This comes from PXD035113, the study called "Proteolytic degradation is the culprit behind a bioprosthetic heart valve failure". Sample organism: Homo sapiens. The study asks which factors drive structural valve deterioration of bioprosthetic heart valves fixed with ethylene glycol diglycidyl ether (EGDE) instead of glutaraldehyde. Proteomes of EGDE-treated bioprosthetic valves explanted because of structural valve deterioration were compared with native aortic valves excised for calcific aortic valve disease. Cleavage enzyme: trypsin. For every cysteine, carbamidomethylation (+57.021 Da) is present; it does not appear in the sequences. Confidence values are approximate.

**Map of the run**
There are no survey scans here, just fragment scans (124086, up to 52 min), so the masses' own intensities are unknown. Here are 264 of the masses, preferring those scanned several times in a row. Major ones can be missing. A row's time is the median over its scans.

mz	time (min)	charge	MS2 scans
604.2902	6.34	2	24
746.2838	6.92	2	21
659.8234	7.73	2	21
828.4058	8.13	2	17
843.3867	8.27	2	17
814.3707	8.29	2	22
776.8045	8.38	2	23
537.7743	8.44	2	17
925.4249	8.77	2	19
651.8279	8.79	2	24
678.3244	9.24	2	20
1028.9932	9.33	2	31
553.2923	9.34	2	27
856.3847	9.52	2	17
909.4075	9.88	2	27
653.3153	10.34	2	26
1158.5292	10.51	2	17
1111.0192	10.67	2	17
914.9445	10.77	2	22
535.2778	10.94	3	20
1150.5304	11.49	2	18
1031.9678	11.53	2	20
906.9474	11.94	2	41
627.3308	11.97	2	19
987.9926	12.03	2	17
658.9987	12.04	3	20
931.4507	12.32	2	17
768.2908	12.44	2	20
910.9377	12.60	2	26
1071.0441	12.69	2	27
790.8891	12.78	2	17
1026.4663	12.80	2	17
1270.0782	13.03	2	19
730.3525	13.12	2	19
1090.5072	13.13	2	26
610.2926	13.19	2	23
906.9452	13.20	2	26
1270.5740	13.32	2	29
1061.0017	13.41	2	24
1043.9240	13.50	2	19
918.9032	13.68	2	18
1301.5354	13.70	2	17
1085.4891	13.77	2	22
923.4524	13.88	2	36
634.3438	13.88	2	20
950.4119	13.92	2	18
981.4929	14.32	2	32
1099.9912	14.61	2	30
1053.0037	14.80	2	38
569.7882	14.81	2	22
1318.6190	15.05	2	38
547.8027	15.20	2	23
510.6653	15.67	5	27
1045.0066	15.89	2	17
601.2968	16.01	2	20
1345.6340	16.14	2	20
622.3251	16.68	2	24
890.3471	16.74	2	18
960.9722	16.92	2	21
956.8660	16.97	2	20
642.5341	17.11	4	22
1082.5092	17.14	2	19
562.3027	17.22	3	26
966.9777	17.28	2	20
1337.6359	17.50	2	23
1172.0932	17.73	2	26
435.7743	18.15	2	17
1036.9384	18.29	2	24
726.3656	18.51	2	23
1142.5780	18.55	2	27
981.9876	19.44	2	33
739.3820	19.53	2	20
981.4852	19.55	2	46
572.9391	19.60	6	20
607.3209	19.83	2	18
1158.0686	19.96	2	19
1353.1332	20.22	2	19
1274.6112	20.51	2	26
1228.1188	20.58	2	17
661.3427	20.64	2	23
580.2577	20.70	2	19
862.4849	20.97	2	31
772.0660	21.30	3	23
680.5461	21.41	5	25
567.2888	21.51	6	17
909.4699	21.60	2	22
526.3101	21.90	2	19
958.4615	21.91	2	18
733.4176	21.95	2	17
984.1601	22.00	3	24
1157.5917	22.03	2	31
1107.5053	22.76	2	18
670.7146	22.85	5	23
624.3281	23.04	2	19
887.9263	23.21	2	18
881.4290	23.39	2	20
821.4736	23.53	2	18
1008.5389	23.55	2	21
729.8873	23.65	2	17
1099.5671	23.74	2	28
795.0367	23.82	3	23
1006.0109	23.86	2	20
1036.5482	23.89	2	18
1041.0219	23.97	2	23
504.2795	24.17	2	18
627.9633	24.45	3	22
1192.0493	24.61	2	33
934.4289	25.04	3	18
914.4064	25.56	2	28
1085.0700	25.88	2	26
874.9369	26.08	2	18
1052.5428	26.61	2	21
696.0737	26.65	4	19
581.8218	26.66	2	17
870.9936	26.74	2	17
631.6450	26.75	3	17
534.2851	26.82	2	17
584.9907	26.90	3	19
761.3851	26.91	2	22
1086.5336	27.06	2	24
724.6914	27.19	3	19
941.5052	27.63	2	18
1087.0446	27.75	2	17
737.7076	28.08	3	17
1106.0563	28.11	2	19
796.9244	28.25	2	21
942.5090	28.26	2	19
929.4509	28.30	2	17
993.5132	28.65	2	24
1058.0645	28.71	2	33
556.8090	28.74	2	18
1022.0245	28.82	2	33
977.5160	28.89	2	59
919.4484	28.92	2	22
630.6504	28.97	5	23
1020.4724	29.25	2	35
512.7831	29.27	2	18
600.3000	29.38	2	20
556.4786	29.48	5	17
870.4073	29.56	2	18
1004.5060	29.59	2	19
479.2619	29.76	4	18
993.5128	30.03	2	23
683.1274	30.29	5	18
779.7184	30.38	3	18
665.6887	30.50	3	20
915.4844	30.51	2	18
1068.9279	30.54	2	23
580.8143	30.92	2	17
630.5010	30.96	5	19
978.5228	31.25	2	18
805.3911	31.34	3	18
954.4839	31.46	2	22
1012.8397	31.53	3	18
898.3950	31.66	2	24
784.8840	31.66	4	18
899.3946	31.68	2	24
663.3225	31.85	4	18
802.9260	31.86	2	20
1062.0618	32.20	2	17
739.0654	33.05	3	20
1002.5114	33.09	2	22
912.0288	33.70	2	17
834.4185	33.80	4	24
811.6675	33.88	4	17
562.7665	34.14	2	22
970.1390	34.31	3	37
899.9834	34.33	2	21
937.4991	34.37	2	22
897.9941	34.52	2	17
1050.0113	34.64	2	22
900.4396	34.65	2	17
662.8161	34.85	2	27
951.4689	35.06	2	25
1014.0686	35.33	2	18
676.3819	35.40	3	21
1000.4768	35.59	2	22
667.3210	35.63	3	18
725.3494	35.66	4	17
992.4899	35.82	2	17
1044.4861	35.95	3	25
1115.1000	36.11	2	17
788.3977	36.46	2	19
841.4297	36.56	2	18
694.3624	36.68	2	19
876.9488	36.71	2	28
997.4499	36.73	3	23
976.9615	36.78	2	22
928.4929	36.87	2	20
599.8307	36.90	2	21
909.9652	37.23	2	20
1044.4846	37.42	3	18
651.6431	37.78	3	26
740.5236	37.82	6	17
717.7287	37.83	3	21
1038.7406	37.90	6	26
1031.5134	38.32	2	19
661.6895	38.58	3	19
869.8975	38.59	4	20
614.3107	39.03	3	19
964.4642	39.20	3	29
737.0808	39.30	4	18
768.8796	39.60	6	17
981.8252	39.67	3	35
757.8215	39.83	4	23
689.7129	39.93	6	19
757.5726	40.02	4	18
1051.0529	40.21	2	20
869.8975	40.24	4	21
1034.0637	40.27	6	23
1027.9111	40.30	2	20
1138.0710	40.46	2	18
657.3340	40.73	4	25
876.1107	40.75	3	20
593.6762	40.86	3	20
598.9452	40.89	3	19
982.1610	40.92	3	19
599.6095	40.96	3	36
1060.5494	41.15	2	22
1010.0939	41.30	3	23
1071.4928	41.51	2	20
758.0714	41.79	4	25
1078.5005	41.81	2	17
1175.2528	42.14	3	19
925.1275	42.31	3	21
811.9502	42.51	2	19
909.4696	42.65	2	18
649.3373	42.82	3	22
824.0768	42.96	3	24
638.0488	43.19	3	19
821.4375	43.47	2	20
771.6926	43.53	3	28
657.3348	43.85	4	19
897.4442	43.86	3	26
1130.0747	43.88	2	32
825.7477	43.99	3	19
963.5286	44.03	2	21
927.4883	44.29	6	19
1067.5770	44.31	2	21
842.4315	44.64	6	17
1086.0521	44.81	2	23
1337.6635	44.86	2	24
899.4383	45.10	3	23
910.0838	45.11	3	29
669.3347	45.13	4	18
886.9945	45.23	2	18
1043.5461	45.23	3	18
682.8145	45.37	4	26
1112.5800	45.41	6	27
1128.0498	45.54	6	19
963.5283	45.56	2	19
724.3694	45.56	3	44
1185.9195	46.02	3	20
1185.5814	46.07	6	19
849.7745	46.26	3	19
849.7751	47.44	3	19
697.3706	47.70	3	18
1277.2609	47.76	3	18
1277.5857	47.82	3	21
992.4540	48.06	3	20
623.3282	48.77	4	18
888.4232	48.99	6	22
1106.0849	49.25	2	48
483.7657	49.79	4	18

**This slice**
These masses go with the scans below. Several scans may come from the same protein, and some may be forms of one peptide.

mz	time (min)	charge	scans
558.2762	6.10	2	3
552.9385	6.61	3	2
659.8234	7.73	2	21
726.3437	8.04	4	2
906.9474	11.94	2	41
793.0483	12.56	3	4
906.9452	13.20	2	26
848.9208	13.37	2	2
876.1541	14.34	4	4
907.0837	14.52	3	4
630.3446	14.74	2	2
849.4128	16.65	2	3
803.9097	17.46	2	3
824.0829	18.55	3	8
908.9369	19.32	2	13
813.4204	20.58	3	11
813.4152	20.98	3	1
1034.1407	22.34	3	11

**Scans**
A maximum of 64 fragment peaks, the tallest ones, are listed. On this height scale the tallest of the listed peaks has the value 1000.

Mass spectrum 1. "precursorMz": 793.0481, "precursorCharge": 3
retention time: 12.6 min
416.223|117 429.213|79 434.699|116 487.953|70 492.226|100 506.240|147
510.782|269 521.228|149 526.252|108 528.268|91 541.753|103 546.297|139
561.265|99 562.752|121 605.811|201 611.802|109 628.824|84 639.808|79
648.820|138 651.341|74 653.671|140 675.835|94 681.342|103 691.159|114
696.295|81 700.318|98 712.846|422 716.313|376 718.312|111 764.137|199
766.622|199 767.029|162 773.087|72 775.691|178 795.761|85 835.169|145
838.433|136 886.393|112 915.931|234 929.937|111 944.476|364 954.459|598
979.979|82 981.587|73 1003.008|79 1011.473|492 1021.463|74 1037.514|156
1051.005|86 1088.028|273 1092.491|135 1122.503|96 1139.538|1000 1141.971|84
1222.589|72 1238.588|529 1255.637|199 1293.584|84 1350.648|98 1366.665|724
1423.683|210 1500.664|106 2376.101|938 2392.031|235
Peptide call: GDTGAKGEP[Oxidation]GPVGVQGPP[Oxidation]GPAGEEGK, very low
Peak annotations: b13+ at 1139.538; b15+ at 1366.665; y10+ at 954.459; b14+ at 1238.588; y11+ at 1011.473; b8+ at 716.313; y20-NH3++ at 915.931; b16+ at 1423.683; y11++ at 506.240; b10-H2O++ at 434.699; b10+ at 886.393; b21++ at 929.937; b12++ at 541.753; b11++ at 492.226; b13-H2O++ at 561.265; b13-NH3+ at 1122.503; y21-NH3++ at 979.979; y14-NH3++ at 639.808

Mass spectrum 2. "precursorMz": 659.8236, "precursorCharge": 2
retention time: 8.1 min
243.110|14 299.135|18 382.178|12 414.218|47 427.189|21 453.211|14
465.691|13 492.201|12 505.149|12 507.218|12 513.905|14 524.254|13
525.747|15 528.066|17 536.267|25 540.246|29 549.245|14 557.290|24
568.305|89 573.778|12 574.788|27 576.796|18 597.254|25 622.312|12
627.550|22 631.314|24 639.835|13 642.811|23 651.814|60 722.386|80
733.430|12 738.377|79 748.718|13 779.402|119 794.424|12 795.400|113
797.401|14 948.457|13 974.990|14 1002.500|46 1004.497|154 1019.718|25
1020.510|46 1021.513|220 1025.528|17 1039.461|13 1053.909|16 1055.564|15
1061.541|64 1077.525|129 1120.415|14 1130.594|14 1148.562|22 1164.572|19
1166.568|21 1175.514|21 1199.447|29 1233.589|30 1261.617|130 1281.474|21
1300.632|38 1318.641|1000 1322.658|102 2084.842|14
Peptide call: GPSGPQGP[Oxidation]GGPP[Oxidation]GPK, moderate
Peak annotations: parent+ at 1318.641; y14+ at 1261.617; y12+ at 1077.525; y9+ at 795.400; y6+ at 568.305; y8+ at 738.377; y11+ at 1020.510; y14++ at 631.314; y13+ at 1164.572; b4+ at 299.135; int PQGP[Oxidation]G at 453.211; b6+ at 524.254; y13-H2O++ at 573.778; y14-H2O++ at 622.312; b6-NH3+ at 507.218

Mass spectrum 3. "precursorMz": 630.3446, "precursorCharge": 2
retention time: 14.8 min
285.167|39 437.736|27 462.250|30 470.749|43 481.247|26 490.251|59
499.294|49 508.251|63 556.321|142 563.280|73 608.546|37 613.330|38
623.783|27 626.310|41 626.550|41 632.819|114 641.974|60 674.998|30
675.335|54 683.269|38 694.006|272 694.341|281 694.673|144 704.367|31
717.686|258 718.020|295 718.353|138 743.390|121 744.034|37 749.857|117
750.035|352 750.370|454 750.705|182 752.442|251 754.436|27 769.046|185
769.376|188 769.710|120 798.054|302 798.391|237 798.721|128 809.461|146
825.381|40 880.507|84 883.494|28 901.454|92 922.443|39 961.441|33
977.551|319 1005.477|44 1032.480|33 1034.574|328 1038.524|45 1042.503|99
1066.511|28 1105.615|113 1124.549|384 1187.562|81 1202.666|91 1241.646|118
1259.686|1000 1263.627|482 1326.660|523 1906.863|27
Peptide call: GPAGPAGPVGPVGAR, very high
Peak annotations: parent+ at 1259.686; y12+ at 1034.574; y11+ at 977.551; y8+ at 752.442; y9+ at 809.461; y6+ at 556.321; b10-H2O+ at 743.390; y13+ at 1105.615; y14+ at 1202.666; y10+ at 880.507; b7+ at 508.251; y5+ at 499.294; y3-H2O+ at 285.167; b9+ at 704.367

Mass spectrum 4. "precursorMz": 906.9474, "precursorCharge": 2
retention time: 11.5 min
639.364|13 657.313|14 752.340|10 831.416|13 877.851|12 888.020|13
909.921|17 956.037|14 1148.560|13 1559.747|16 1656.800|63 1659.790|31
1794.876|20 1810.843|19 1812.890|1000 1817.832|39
Peptide call: VGPP[Oxidation]GPSGNAGPP[Oxidation]GPP[Oxidation]GPAGK, very low
Peak annotations: parent+ at 1812.890; y19+ at 1656.800; y18+ at 1559.747; y13+ at 1148.560

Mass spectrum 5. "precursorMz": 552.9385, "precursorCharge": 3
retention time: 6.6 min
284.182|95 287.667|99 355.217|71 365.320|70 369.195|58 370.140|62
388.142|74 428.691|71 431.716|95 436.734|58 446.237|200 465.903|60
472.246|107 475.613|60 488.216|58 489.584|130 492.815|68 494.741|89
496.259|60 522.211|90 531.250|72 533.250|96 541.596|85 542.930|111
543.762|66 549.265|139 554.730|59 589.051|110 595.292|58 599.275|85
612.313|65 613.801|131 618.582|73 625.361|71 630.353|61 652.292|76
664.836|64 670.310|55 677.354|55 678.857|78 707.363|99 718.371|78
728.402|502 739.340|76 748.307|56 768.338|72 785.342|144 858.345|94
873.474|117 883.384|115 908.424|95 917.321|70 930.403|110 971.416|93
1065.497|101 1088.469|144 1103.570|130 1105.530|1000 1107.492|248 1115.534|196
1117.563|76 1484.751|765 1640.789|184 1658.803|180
Peptide call: GDAGP[Oxidation]KGADGSPGKDGVR, moderate
Peak annotations: y16+ at 1484.751; y7+ at 728.402; y4+ at 446.237; y12+ at 1115.534; b9+ at 785.342; y12-H2O++ at 549.265; y13-NH3++ at 613.801; y15++ at 707.363; y5++ at 287.667; b7+ at 599.275; y14++ at 678.857; b8-H2O+ at 652.292; y9++ at 436.734; b8+ at 670.310

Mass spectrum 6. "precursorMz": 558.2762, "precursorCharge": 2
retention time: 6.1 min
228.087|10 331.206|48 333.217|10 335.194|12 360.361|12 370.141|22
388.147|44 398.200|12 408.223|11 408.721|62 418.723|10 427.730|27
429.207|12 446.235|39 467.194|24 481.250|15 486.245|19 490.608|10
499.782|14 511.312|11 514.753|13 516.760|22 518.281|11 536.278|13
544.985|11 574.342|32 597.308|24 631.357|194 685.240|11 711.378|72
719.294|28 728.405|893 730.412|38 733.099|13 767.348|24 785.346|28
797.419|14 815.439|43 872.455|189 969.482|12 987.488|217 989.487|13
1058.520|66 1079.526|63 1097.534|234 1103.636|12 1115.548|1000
Peptide call: GADGSPGKDGVR, very high
Peak annotations: parent+ at 1115.548; y7+ at 728.405; y10+ at 987.488; y6+ at 631.357; y9+ at 872.455; y7-NH3+ at 711.378; y11+ at 1058.520; y3+ at 331.206; b5+ at 388.147; y8+ at 815.439; y4+ at 446.235; y5+ at 574.342; b9+ at 785.346; y9-H2O++ at 427.730; b6-H2O+ at 467.194; b5-H2O+ at 370.141; y8-H2O+ at 797.419; y4-NH3+ at 429.207; y10-H2O+ at 969.482; y8++ at 408.223

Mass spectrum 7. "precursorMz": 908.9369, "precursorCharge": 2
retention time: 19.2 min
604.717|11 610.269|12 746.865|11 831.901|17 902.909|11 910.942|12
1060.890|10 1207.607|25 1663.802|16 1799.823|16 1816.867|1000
Peptide call: GPP[Oxidation]GPMGPP[Oxidation]GLAGPPGESGR, very low; alternatively GPP[Oxidation]GPMGPPGLAGPP[Oxidation]GESGR, very low
Peak annotations, assuming the first: parent+ at 1816.867; y13+ at 1207.607; y18++ at 831.901; b7+ at 610.269; y16++ at 746.865

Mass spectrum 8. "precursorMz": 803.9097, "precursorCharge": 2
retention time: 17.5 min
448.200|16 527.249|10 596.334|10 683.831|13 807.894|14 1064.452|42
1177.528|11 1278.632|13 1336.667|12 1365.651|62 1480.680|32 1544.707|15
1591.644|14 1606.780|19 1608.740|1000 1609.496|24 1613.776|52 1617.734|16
Peptide call: GLTGPIGPP[Oxidation]GP[Oxidation]AGAP[Oxidation]GDK, very low; alternatively GLTGPIGP[Oxidation]P[Oxidation]GPAGAP[Oxidation]GDK, very low
Peak annotations, assuming the first: y14+ at 1278.632; b7+ at 596.334

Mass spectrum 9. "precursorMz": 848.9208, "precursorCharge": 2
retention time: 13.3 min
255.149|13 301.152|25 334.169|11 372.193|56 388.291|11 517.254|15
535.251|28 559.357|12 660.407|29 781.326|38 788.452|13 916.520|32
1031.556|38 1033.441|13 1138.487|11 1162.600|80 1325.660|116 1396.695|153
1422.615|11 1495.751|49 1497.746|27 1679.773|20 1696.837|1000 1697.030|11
Peptide call: NSVAYMDQQTGNLKK, very high
Peak annotations: parent+ at 1696.837; y12+ at 1396.695; y11+ at 1325.660; y10+ at 1162.600; b4+ at 372.193; y13+ at 1495.751; b7+ at 781.326; y9+ at 1031.556; y8+ at 916.520; y6+ at 660.407; b5+ at 535.251; b3+ at 301.152; y7+ at 788.452; y5+ at 559.357; y3+ at 388.291; b10+ at 1138.487; b13+ at 1422.615

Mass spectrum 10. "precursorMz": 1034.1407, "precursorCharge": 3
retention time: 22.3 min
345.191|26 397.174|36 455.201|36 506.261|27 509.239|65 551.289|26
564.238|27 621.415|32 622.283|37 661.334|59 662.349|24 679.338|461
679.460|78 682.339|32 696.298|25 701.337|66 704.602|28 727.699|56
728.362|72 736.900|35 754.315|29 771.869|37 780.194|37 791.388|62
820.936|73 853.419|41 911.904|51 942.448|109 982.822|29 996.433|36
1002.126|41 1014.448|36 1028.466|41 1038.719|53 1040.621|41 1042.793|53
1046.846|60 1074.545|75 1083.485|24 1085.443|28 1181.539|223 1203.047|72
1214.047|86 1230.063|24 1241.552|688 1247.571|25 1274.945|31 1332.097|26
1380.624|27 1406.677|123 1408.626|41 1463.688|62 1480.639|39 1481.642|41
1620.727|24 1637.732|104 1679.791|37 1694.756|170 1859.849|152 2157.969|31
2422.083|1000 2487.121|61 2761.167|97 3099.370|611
Peptide call: GLP[Oxidation]GPP[Oxidation]GAP[Oxidation]GPQGFQGPP[Oxidation]GEP[Oxidation]GEP[Oxidation]GASGPMGPR, very low
Peak annotations: y25+ at 2422.083; y13+ at 1241.552; b8+ at 679.338; y18+ at 1694.756; b20+ at 1859.849; b15+ at 1406.677; y10+ at 942.448; y17+ at 1637.732; y25-NH3++ at 1203.047; y7+ at 701.337; int P[Oxidation]GPP[Oxidation]GA at 509.239; b16+ at 1463.688; b27+ at 2487.121; b8-H2O+ at 661.334; y19++ at 911.904; parent-NH3+++ at 1028.466; int PP[Oxidation]GE at 397.174; y29++ at 1380.624; b6+ at 551.289; y28++ at 1332.097; y17-NH3+ at 1620.727

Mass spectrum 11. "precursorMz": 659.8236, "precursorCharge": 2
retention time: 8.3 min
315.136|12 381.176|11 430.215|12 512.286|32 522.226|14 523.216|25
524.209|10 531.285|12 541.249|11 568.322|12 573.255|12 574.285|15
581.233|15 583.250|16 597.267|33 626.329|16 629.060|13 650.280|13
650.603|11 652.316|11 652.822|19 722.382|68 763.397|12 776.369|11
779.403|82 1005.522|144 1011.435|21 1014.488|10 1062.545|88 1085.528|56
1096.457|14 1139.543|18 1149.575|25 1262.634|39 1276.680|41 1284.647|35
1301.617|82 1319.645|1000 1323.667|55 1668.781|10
Peptide call: GP[Oxidation]SGPQGP[Oxidation]GGPPGPK, very low; alternatively GP[Oxidation]SGPQGPGGPP[Oxidation]GPK, very low
Peak annotations, assuming the first: y9+ at 779.403; y8+ at 722.382; b7+ at 597.267; b6-NH3+ at 523.216; b6-H2O+ at 522.226; b4+ at 315.136

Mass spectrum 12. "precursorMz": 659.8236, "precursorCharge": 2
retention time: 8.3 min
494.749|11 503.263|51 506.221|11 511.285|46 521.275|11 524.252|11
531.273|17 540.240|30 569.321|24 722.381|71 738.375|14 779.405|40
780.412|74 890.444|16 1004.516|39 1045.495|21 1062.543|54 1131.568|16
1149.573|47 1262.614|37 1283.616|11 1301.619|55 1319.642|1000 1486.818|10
Peptide call: GP[Oxidation]SGPQGPGGPP[Oxidation]GPK, very low
Peak annotations: y8+ at 722.381; y5+ at 511.285; y9+ at 779.405; y11+ at 1004.516; b6+ at 540.240; y12++ at 531.273; y10-NH3+ at 890.444

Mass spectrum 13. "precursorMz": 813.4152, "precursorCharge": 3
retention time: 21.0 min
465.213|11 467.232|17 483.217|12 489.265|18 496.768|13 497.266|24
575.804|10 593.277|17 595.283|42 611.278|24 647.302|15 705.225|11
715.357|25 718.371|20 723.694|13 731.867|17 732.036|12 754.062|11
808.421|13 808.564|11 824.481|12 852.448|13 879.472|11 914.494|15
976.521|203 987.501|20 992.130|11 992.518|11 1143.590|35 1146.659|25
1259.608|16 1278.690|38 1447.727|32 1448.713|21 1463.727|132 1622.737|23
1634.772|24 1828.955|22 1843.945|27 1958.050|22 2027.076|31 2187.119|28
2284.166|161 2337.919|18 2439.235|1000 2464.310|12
Peptide call: GPP[Oxidation]GSAGAPGKDGLNGLPGPIGP[Oxidation]P[Oxidation]GPR, very low; alternatively GPP[Oxidation]GSAGAPGKDGLNGLPGPIGPP[Oxidation]GP[Oxidation]R, very low
Peak annotations, assuming the first: y10+ at 976.521; y25+ at 2284.166; y6-NH3+ at 595.283; y22+ at 2027.076; b8+ at 611.278; b17++ at 731.867; b8-H2O+ at 593.277; y19++ at 914.494; b6+ at 483.217; b6-H2O+ at 465.213; y9+ at 879.472

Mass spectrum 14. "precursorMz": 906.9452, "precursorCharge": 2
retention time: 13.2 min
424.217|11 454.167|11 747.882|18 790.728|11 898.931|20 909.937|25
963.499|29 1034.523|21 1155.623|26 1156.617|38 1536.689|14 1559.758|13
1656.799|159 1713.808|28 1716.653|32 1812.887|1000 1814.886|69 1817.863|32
Peptide call: VGPP[Oxidation]GPSGNAGPP[Oxidation]GPP[Oxidation]GPAGK, very low
Peak annotations: parent+ at 1812.887; y19+ at 1656.799; y11+ at 963.499; y20+ at 1713.808; y12+ at 1034.523; y18+ at 1559.758; b5+ at 424.217

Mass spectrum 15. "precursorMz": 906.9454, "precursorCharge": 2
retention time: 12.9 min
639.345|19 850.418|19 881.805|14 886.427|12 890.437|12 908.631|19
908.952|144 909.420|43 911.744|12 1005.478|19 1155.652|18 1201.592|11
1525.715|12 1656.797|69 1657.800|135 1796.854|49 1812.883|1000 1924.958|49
Peptide call: VGPP[Oxidation]GPSGNAGPP[Oxidation]GPP[Oxidation]GPAGK, very low
Peak annotations: parent+ at 1812.883; y19+ M+1 at 1657.800; y19+ at 1656.797; y7+ at 639.345; b10+ at 850.418

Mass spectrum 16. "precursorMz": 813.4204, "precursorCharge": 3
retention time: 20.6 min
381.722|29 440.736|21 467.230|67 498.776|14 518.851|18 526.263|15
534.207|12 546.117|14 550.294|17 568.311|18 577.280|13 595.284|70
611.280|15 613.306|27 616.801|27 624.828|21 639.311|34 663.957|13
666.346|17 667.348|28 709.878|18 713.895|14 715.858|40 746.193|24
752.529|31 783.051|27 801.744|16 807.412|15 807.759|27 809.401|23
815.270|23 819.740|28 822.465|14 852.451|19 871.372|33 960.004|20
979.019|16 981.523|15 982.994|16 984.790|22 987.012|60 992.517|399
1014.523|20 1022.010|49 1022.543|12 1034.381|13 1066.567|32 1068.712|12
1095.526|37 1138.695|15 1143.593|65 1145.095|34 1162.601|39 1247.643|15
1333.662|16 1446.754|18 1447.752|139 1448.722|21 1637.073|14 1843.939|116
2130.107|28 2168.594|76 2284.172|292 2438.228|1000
Peptide call: GPPGSAGAPGKDGLNGLP[Oxidation]GP[Oxidation]IGPP[Oxidation]GPR, very low; alternatively GPPGSAGAPGKDGLNGLP[Oxidation]GPIGP[Oxidation]P[Oxidation]GPR, very low; alternatively GPPGSAGAPGKDGLNGLP[Oxidation]GPIGPP[Oxidation]GP[Oxidation]R, very low
Peak annotations, assuming the first: y10+ at 992.517; y25+ at 2284.172; y19+ at 1843.939; b8+ at 595.284; b6+ at 467.230; b14+ at 1162.601; y23+ at 2130.107; parent-NH3+++ at 807.759; int PGKDGL at 568.311; b17+ at 1446.754; b16+ at 1333.662; parent-H2O+++ at 807.412; y8+ at 822.465; b8-H2O+ at 577.280

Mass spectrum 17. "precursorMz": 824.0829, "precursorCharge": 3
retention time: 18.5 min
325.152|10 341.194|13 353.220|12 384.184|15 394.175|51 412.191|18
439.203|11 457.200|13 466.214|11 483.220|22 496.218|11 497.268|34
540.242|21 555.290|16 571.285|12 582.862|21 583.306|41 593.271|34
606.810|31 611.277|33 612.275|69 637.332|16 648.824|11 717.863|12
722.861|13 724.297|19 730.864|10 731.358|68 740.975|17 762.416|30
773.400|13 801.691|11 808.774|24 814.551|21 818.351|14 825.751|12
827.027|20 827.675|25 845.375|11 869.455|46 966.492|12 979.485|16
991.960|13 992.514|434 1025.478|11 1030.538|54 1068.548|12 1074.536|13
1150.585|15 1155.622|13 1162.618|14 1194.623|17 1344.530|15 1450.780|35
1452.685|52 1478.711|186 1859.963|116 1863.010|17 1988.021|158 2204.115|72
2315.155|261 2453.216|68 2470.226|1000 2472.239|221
Peptide call: GPP[Oxidation]GSAGAP[Oxidation]GKDGLNGLP[Oxidation]GPIGP[Oxidation]P[Oxidation]GPR, very low; alternatively GPP[Oxidation]GSAGAP[Oxidation]GKDGLNGLP[Oxidation]GPIGPP[Oxidation]GP[Oxidation]R, very low; alternatively GP[Oxidation]PGSAGAP[Oxidation]GKDGLNGLP[Oxidation]GPIGP[Oxidation]P[Oxidation]GPR, very low; alternatively GP[Oxidation]PGSAGAP[Oxidation]GKDGLNGLP[Oxidation]GPIGPP[Oxidation]GP[Oxidation]R, very low
Peak annotations, assuming the first: parent+ at 2470.226; y10+ at 992.514; b17+ at 1478.711; y21+ at 1988.021; y19+ at 1859.963; b17-NH3++ at 731.358; b5-H2O+ at 394.175; b8-H2O+ at 593.271; b8+ at 611.277; b6+ at 483.220; b7+ at 540.242; y5+ at 555.290; y12+ at 1162.618; b4+ at 325.152; b17-H2O++ at 730.864

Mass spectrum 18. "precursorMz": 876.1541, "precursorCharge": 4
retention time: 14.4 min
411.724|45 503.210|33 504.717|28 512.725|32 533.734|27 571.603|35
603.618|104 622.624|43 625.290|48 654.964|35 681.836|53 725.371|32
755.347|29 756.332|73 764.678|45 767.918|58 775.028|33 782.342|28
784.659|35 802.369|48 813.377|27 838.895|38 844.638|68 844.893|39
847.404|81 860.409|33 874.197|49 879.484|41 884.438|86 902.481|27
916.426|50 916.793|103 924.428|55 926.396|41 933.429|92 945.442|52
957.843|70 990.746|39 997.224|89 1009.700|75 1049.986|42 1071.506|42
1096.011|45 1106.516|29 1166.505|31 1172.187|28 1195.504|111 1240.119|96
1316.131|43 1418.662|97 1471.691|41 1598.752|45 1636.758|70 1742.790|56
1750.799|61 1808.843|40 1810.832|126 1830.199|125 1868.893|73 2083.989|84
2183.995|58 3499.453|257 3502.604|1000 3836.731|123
Peptide call: GAP[Oxidation]GDRGEP[Oxidation]GPP[Oxidation]GPAGFAGPP[Oxidation]GADGQP[Oxidation]GAKGEPGDAGAK, very low; alternatively GAP[Oxidation]GDRGEP[Oxidation]GPP[Oxidation]GPAGFAGPP[Oxidation]GADGQPGAKGEP[Oxidation]GDAGAK, very low
Peak annotations, assuming the first: y20+++ at 603.618; y21++ at 933.429; y23+ at 2083.989; y19-H2O++ at 847.404; b8+ at 756.332; b18+ at 1636.758; y21-H2O++ at 924.428; y18+ at 1598.752; y21+++ at 622.624; b10+ at 926.396; y20+ at 1808.843; b26++ at 1166.505; y25++ at 1106.516

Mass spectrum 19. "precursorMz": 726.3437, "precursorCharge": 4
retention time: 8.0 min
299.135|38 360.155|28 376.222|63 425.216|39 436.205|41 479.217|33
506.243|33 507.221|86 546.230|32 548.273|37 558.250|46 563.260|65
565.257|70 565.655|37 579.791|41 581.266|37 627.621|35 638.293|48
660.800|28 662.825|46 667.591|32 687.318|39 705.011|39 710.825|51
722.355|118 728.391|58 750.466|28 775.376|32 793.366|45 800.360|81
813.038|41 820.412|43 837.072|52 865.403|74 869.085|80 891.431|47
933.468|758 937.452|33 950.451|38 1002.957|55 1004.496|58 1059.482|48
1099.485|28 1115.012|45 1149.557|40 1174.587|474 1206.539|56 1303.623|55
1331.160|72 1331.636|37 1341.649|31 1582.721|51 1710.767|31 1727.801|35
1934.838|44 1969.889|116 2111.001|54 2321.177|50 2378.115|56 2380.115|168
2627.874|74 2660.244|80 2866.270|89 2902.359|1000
Peptide call: GPSGPQGPGGPP[Oxidation]GPKGNSGEP[Oxidation]GAP[Oxidation]GSKGDTGAK, very low; alternatively GPSGPQGP[Oxidation]GGPPGPKGNSGEP[Oxidation]GAP[Oxidation]GSKGDTGAK, very low
Peak annotations, assuming the first: parent+ at 2902.359; y10+ at 933.468; y13+ at 1174.587; b23+ at 1969.889; b6-NH3+ at 507.221; y19-NH3++ at 865.403; b7-H2O+ at 563.260; y4+ at 376.222; y11+ at 1004.496; b28++ at 1206.539; y14+ at 1303.623; y23+ at 2111.001; b19-NH3+ at 1582.721; b13+ at 1059.482; b16-NH3++ at 662.825; int P[Oxidation]GSKGD at 558.250; y9+ at 820.412; b4+ at 299.135; y6+ at 548.273; b7+ at 581.266; b6-H2O+ at 506.243; b16+ at 1341.649; b20-H2O+ at 1710.767

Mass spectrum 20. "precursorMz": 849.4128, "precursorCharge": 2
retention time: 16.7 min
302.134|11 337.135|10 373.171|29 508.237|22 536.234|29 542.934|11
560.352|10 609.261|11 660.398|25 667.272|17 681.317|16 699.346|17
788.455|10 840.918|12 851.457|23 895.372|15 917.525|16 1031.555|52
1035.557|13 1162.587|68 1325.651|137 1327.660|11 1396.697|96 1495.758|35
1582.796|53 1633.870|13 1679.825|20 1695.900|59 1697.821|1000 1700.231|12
Relative to scan 9, this peptide measures about 0.98 Da heavier. The peaks in common include scan 9's y6+, y7+, y9+, y10+, y11+, y12+ and y13+. Shifted by that mass: that scan's b3+ to 302.134, b4+ to 373.171, b5+ to 536.234.
Peptide call: N[Deamidated]SVAYMDQQTGNLKK, very high
Peak annotations: parent+ at 1697.821; y11+ at 1325.651; y12+ at 1396.697; y10+ at 1162.587; y14+ at 1582.796; y9+ at 1031.555; y13+ at 1495.758; b4+ at 373.171; b5+ at 536.234; y6+ at 660.398; a5+ at 508.237; b6+ at 667.272; b3+ at 302.134; y7+ at 788.455

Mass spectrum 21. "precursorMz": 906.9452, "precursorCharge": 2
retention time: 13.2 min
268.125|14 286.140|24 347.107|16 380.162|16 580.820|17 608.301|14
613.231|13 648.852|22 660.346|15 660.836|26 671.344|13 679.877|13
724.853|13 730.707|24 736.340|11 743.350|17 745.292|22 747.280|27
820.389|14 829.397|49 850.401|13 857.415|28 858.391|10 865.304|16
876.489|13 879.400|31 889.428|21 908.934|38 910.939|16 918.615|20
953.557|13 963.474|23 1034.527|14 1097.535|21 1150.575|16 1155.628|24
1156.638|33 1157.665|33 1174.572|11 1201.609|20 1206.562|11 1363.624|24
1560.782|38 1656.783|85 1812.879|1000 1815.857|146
Peptide call: unknown

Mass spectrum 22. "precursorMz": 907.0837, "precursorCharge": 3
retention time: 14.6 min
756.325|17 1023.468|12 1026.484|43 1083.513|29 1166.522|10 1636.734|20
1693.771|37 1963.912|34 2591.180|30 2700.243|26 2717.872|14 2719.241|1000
Peptide call: GAP[Oxidation]GDRGEP[Oxidation]GPP[Oxidation]GPAGFAGPP[Oxidation]GADGQP[Oxidation]GAK, very low
Peak annotations: parent+ at 2719.241; y11+ at 1026.484; b19+ at 1693.771; y22+ at 1963.912; y28+ at 2591.180; y12+ at 1083.513; b18+ at 1636.734; b8+ at 756.325; b11+ at 1023.468; b26++ at 1166.522

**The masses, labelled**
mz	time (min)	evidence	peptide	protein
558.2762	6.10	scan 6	GADGSPGKDGVR	COL1A1
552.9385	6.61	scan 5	GDAGP[Oxidation]KGADGSPGKDGVR (uncertain)	COL1A1, if the peptide is right
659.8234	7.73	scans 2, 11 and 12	GPSGPQGP[Oxidation]GGPP[Oxidation]GPK (uncertain)	COL1A1, if the peptide is right
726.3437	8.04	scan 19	GPSGPQGPGGPP[Oxidation]GPKGNSGEP[Oxidation]GAP[Oxidation]GSKGDTGAK (only a guess)	COL1A1, if the peptide is right
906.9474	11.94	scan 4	VGPP[Oxidation]GPSGNAGPP[Oxidation]GPP[Oxidation]GPAGK (only a guess)	COL1A1, if the peptide is right
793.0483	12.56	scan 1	GDTGAKGEP[Oxidation]GPVGVQGPP[Oxidation]GPAGEEGK (only a guess)	COL1A1, if the peptide is right
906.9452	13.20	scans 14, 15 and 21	VGPP[Oxidation]GPSGNAGPP[Oxidation]GPP[Oxidation]GPAGK (only a guess)	COL1A1, if the peptide is right
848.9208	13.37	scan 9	NSVAYMDQQTGNLKK	COL1A1
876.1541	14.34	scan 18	GAP[Oxidation]GDRGEP[Oxidation]GPP[Oxidation]GPAGFAGPP[Oxidation]GADGQP[Oxidation]GAKGEPGDAGAK (only a guess)	COL1A1, if the peptide is right
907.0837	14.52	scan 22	GAP[Oxidation]GDRGEP[Oxidation]GPP[Oxidation]GPAGFAGPP[Oxidation]GADGQP[Oxidation]GAK (only a guess)	COL1A1, if the peptide is right
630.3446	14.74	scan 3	GPAGPAGPVGPVGAR	COL1A1
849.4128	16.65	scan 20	N[Deamidated]SVAYMDQQTGNLKK	COL1A1
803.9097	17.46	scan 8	GLTGPIGPP[Oxidation]GP[Oxidation]AGAP[Oxidation]GDK (only a guess)	COL1A1, if the peptide is right
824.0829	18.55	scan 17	GPP[Oxidation]GSAGAP[Oxidation]GKDGLNGLP[Oxidation]GPIGP[Oxidation]P[Oxidation]GPR (only a guess)	COL1A1, if the peptide is right
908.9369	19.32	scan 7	GPP[Oxidation]GPMGPP[Oxidation]GLAGPPGESGR (only a guess)	COL1A1, if the peptide is right
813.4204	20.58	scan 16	GPPGSAGAPGKDGLNGLP[Oxidation]GP[Oxidation]IGPP[Oxidation]GPR (only a guess)	COL1A1, if the peptide is right
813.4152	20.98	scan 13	GPP[Oxidation]GSAGAPGKDGLNGLPGPIGP[Oxidation]P[Oxidation]GPR (only a guess)	COL1A1, if the peptide is right
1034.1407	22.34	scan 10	GLP[Oxidation]GPP[Oxidation]GAP[Oxidation]GPQGFQGPP[Oxidation]GEP[Oxidation]GEP[Oxidation]GASGPMGPR (only a guess)	COL1A1, if the peptide is right

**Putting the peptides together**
- Scans 3, 6, 9 and 20: 3 peptides of Collagen alpha-1(I) chain (COL1A1, P02452). These scans cover residues 752-763, 1070-1084 and 1372-1386 of its 1464 residues. Scans 1, 2, 4, 5, 7, 8, 10, 11, 12, 13, 14, 15, 16, 17, 18, 19 and 22 may belong here too.